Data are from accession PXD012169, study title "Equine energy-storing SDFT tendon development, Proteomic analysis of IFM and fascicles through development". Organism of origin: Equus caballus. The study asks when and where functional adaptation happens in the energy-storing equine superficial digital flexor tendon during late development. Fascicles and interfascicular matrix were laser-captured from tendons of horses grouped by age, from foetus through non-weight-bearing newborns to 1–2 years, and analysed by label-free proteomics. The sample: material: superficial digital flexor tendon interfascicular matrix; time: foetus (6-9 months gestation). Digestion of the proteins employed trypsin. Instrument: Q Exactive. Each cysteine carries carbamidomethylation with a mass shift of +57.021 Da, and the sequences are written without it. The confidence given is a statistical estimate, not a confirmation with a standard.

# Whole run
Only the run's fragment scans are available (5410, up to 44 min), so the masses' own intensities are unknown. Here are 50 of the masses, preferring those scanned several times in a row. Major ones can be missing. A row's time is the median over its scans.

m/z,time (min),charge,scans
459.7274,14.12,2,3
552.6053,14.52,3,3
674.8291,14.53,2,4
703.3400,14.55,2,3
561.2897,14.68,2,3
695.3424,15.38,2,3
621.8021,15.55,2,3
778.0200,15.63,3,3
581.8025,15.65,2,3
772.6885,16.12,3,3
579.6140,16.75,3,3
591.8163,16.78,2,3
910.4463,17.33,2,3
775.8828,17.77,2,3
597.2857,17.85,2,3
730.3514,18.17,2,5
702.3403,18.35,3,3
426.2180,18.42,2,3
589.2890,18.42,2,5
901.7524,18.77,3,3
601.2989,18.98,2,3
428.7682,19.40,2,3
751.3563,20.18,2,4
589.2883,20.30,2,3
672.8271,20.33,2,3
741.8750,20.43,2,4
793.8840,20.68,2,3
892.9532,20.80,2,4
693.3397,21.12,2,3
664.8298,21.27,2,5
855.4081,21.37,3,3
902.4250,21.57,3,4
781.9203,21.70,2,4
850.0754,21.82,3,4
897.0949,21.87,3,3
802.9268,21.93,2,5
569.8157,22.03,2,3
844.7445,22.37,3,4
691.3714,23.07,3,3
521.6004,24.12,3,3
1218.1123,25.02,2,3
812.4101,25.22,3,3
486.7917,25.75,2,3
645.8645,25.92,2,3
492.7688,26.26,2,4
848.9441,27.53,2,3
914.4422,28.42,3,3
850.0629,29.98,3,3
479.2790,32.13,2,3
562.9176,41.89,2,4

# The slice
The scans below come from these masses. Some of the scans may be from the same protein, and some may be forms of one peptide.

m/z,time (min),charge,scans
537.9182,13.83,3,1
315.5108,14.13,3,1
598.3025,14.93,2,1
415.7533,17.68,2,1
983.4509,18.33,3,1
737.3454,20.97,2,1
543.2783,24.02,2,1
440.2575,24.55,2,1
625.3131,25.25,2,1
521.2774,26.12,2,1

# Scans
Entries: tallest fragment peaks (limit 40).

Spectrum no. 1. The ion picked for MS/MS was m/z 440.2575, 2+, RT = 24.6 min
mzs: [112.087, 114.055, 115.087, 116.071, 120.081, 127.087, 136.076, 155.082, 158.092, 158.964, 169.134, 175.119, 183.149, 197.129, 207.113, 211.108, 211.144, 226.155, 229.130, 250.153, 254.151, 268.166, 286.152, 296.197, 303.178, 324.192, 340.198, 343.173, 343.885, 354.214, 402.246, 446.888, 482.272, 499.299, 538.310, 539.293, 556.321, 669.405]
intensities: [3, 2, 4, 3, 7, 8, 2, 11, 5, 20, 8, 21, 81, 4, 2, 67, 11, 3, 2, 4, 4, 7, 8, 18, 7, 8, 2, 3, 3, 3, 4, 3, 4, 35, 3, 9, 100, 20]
Candidates:
1. [Acetyl]-APLGPLNR (confidence 0.70)
Fragment annotation: 175.119 [y1], 402.246 [y3], 499.299 [y4], 250.153 [y4^2], 556.321 [y5], 669.405 [y6], 114.055 [b1], 211.108 [b2], 324.192 [b3], 158.092 [y1-NH3], 482.272 [y4-NH3], 539.293 [y5-NH3], 296.197 [a3], 127.087 [int. GP-CO], 155.082 [int. GP], 183.149 [int. PL-CO], 211.144 [int. PL], 268.166 [int. PLG], 112.087 [immonium R-NH3]

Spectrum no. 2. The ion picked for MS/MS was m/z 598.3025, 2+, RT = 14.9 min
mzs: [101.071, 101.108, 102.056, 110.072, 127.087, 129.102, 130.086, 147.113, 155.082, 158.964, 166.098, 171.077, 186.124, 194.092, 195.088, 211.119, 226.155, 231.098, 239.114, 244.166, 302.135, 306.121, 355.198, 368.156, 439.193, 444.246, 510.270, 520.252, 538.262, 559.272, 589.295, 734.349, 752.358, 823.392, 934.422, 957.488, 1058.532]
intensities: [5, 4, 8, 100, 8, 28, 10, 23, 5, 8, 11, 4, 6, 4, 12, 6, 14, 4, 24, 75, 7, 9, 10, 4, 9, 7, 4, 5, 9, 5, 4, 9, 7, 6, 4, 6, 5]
Candidates:
1. HTEAVVDAEPK (confidence 0.99)
Fragment annotation: 147.113 [y1], 244.166 [y2], 444.246 [y4], 559.272 [y5], 957.488 [y9], 1058.532 [y10], 239.114 [b2], 368.156 [b3], 439.193 [b4], 538.262 [b5], 752.358 [b7], 823.392 [b8], 129.102 [y1-H2O], 130.086 [y1-NH3], 226.155 [y2-H2O], 355.198 [y3-H2O], 520.252 [b5-H2O], 734.349 [b7-H2O], 934.422 [b9-H2O], 211.119 [a2], 510.270 [a5], 589.295 [p-H2O^2], 231.098 [int. TE], 302.135 [int. TEA], 101.108 [immonium K], 102.056 [immonium E], 110.072 [immonium H]

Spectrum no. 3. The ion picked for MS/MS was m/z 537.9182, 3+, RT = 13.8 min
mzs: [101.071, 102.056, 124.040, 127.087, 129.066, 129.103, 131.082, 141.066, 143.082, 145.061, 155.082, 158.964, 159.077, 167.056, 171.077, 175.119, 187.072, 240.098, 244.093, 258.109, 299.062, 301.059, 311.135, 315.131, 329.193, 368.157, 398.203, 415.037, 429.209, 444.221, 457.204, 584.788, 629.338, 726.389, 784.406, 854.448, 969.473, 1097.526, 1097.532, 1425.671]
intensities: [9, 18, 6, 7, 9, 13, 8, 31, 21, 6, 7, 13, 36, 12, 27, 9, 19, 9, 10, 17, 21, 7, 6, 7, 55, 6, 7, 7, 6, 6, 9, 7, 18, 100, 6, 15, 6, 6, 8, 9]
Candidates:
1. GEP[Oxidation]GSAGADGAPGKDGPR (confidence 0.70)
Fragment annotation: 175.119 [y1], 329.193 [y3], 444.221 [y4], 629.338 [y6], 726.389 [y7], 854.448 [y9], 969.473 [y10], 1097.532 [y12], 584.788 [y13^2], 1425.671 [y16], 187.072 [b2], 159.077 [a2], 101.071 [int. AG-CO], 127.087 [int. PG-CO], 129.066 [int. AG], 143.082 [int. P[Oxidation]G-CO], 145.061 [int. GS], 155.082 [int. PG], 171.077 [int. P[Oxidation]G], 240.098 [int. P[Oxidation]GS-H2O], 244.093 [int. GAD], 258.109 [int. P[Oxidation]GS], 315.131 [int. AGAD], 398.203 [int. PGKD], 457.204 [int. P[Oxidation]GSAGA], 102.056 [immonium E]

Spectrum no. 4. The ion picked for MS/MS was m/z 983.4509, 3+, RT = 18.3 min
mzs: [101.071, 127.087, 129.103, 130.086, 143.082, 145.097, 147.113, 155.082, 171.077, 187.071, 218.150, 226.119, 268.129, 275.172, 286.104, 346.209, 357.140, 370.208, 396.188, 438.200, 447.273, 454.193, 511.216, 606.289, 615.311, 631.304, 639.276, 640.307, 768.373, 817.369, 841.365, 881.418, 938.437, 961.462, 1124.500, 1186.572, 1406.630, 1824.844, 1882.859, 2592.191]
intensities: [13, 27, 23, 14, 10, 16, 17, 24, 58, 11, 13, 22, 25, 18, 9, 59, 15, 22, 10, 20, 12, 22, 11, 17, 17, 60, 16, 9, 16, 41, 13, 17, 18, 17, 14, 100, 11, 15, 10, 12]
Candidates:
1. GEP[Oxidation]GPP[Oxidation]GPAGFAGPP[Oxidation]GADGQP[Oxidation]GAKGEP[Oxidation]GDAGAK (confidence 0.35)
Fragment annotation: 147.113 [y1], 218.150 [y2], 275.172 [y3], 346.209 [y4], 631.304 [y7], 817.369 [y9], 1186.572 [y13], 1824.844 [y20], 2592.191 [y29], 187.071 [b2], 357.140 [b4], 454.193 [b5], 1124.500 [b13], 129.103 [y1-H2O], 130.086 [y1-NH3], 127.087 [int. GP-CO], 143.082 [int. P[Oxidation]G-CO], 155.082 [int. GP], 171.077 [int. P[Oxidation]G], 226.119 [int. GPA], 268.129 [int. P[Oxidation]GP], 286.104 [int. P[Oxidation]GD], 370.208 [int. P[Oxidation]GAK], 396.188 [int. P[Oxidation]GPAG], 438.200 [int. P[Oxidation]GPP[Oxidation]G], 511.216 [int. PP[Oxidation]GADG], 101.071 [immonium Q]

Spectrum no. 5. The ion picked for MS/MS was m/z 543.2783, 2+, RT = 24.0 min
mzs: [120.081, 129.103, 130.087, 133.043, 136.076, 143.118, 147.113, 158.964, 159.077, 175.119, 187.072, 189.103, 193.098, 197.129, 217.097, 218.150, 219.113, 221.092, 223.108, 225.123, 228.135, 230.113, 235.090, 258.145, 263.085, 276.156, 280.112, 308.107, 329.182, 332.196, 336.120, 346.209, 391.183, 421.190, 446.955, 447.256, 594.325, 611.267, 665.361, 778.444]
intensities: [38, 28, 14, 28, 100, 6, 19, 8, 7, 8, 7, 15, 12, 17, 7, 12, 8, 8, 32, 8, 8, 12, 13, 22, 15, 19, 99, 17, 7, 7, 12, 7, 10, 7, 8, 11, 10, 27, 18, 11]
Candidates:
1. CFLAFTQAK (confidence 0.99)
Fragment annotation: 147.113 [y1], 218.150 [y2], 346.209 [y3], 447.256 [y4], 594.325 [y5], 665.361 [y6], 778.444 [y7], 308.107 [b2], 421.190 [b3], 129.103 [y1-H2O], 130.087 [y1-NH3], 329.182 [y3-NH3], 133.043 [a1], 280.112 [a2], 219.113 [int. AF], 230.113 [int. TQ], 332.196 [int. FLA], 120.081 [immonium F]

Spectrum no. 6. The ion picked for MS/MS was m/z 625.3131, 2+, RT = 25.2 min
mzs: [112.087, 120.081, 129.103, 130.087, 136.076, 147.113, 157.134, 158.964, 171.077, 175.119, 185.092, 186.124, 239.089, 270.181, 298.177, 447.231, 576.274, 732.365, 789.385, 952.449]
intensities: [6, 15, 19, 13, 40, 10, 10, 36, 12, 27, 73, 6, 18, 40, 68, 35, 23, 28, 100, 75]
Candidates:
1. [Acetyl]-AALYGGVEGGGTR (confidence 0.99)
Fragment annotation: 175.119 [y1], 447.231 [y5], 576.274 [y6], 732.365 [y8], 789.385 [y9], 952.449 [y10], 185.092 [b2], 298.177 [b3], 270.181 [a3], 112.087 [immonium R-NH3], 136.076 [immonium Y]

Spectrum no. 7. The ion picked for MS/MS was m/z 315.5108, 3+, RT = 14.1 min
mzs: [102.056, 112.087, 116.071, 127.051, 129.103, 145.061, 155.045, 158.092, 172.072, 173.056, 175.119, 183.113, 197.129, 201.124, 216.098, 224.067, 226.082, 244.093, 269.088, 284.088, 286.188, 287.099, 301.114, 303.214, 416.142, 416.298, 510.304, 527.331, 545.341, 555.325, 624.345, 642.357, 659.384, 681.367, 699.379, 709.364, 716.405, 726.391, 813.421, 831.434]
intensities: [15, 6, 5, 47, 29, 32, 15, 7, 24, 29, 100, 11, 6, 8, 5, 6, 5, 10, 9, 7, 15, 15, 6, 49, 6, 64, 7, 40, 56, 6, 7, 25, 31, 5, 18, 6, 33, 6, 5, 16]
Candidates:
1. LDGNEIKR (confidence 0.99)
Fragment annotation: 175.119 [y1], 303.214 [y2], 416.298 [y3], 545.341 [y4], 659.384 [y5], 716.405 [y6], 831.434 [y7], 158.092 [y1-NH3], 286.188 [y2-NH3], 527.331 [y4-H2O], 642.357 [y5-NH3], 699.379 [y6-NH3], 813.421 [y7-H2O], 201.124 [a2], 145.061 [int. DG-CO], 172.072 [int. GN], 173.056 [int. DG], 216.098 [int. NE-CO], 226.082 [int. NE-H2O], 244.093 [int. NE], 287.099 [int. DGN], 301.114 [int. GNE], 416.142 [int. DGNE], 102.056 [immonium E], 112.087 [immonium R-NH3]

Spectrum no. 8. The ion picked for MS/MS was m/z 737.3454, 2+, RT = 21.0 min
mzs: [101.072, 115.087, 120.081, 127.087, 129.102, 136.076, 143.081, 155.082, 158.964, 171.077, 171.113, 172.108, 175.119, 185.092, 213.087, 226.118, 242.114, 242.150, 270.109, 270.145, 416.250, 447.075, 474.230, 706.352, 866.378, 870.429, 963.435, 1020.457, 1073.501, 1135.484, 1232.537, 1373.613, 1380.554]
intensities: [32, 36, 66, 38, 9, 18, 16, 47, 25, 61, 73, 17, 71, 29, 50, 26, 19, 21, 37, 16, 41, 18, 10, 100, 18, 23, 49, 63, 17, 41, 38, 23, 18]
Candidates:
1. LGAPDGPCPTGFER (confidence 0.99)
Fragment annotation: 175.119 [y1], 706.352 [y6], 866.378 [y7], 963.435 [y8], 1020.457 [y9], 1135.484 [y10], 1232.537 [y11], 171.113 [b2], 242.150 [b3], 127.087 [int. GP-CO], 155.082 [int. GP], 185.092 [int. PD-CO], 213.087 [int. PD], 226.118 [int. GAP], 270.109 [int. PDG], 120.081 [immonium F]

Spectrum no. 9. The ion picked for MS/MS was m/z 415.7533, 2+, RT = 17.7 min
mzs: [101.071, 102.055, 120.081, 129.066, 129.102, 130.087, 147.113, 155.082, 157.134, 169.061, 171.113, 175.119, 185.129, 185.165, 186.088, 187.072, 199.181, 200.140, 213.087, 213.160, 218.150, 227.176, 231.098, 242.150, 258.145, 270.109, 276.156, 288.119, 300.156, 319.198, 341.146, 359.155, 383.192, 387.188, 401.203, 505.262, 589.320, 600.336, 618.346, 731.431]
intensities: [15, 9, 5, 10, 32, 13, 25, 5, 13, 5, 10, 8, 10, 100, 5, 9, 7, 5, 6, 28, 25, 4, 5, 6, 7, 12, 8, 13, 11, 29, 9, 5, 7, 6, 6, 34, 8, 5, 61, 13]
Candidates:
1. VLLGETAK (confidence 0.99)
Fragment annotation: 147.113 [y1], 218.150 [y2], 319.198 [y3], 505.262 [y5], 618.346 [y6], 731.431 [y7], 213.160 [b2], 129.102 [y1-H2O], 130.087 [y1-NH3], 200.140 [y2-H2O], 600.336 [y6-H2O], 185.165 [a2], 169.061 [int. GE-H2O], 171.113 [int. LG], 187.072 [int. GE], 199.181 [int. LL-CO], 213.087 [int. ET-H2O], 227.176 [int. LL], 231.098 [int. ET], 270.109 [int. GET-H2O], 288.119 [int. GET], 300.156 [int. LGE], 359.155 [int. GETA], 401.203 [int. LGET], 102.055 [immonium E]

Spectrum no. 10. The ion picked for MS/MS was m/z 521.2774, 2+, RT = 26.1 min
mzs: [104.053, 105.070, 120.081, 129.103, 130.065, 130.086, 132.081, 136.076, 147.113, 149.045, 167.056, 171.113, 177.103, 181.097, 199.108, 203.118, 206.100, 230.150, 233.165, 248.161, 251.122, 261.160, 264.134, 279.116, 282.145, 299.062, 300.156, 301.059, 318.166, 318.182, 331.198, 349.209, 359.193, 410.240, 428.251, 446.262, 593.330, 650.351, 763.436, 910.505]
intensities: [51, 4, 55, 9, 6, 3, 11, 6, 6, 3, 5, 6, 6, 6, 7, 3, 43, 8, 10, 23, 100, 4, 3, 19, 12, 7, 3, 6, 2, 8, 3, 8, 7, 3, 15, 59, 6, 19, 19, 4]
Candidates:
1. MFLGFPTTK (confidence 0.99)
Fragment annotation: 147.113 [y1], 248.161 [y2], 349.209 [y3], 446.262 [y4], 593.330 [y5], 650.351 [y6], 763.436 [y7], 910.505 [y8], 279.116 [b2], 129.103 [y1-H2O], 130.086 [y1-NH3], 230.150 [y2-H2O], 331.198 [y3-H2O], 428.251 [y4-H2O], 251.122 [a2], 171.113 [int. LG], 181.097 [int. PT-H2O], 199.108 [int. PT], 233.165 [int. FL-CO], 261.160 [int. FL], 282.145 [int. PTT-H2O], 300.156 [int. PTT], 318.182 [int. FLG], 104.053 [immonium M], 120.081 [immonium F]

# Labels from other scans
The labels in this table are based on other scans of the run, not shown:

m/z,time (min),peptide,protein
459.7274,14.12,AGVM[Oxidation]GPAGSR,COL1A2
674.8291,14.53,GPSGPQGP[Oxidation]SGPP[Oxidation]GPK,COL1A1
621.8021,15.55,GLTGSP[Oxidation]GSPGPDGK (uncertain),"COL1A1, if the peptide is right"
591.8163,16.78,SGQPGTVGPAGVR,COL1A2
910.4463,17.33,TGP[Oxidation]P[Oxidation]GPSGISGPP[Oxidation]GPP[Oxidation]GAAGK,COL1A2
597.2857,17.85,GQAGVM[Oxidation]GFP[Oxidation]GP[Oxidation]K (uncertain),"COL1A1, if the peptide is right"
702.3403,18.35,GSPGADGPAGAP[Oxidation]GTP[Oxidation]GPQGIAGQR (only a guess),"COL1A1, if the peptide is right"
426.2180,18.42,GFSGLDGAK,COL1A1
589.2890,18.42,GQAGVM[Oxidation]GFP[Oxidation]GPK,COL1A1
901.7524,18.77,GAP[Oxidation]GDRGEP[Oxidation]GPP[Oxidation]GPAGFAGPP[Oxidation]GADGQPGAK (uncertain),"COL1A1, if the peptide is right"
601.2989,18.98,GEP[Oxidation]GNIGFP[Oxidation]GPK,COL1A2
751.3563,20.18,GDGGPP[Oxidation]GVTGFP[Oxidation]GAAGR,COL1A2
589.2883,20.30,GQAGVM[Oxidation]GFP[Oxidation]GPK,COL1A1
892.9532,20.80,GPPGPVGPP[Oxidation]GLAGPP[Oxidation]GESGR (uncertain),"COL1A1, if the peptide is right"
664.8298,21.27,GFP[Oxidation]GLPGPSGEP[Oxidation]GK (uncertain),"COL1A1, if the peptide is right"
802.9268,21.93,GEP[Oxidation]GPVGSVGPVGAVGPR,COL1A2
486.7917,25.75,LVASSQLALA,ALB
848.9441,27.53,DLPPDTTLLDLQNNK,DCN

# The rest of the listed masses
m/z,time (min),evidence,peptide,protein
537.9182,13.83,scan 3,GEP[Oxidation]GSAGADGAPGKDGPR (uncertain),"COL3A1, if the peptide is right"
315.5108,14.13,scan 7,LDGNEIKR,FMOD
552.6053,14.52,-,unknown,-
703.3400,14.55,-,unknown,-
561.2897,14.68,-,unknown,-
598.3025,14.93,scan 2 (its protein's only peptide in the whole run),HTEAVVDAEPK,ABI3BP (rests on one peptide)
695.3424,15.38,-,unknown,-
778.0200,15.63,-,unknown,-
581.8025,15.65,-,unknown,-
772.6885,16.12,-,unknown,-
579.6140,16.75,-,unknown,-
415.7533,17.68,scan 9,VLLGETAK,RPS11
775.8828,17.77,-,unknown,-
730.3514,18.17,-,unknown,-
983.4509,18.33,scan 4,GEP[Oxidation]GPP[Oxidation]GPAGFAGPP[Oxidation]GADGQP[Oxidation]GAKGEP[Oxidation]GDAGAK (only a guess),"COL1A1, if the peptide is right"
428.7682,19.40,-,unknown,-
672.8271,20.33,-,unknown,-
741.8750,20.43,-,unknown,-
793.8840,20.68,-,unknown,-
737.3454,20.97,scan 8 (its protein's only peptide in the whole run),LGAPDGPCPTGFER,LTBP4 (rests on one peptide)
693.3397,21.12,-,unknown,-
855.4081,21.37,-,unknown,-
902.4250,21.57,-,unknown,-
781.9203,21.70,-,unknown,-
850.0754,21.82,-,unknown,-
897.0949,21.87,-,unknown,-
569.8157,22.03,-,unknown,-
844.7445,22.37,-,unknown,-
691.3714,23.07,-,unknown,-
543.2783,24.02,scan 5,CFLAFTQAK,CLEC3B
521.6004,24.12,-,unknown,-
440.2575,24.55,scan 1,[Acetyl]-APLGPLNR (uncertain),-
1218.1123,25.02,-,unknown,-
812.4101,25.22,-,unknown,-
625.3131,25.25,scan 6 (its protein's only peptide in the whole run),[Acetyl]-AALYGGVEGGGTR,NAGK (rests on one peptide)
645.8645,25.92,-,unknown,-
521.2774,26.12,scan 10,MFLGFPTTK,HBA (or a close relative)
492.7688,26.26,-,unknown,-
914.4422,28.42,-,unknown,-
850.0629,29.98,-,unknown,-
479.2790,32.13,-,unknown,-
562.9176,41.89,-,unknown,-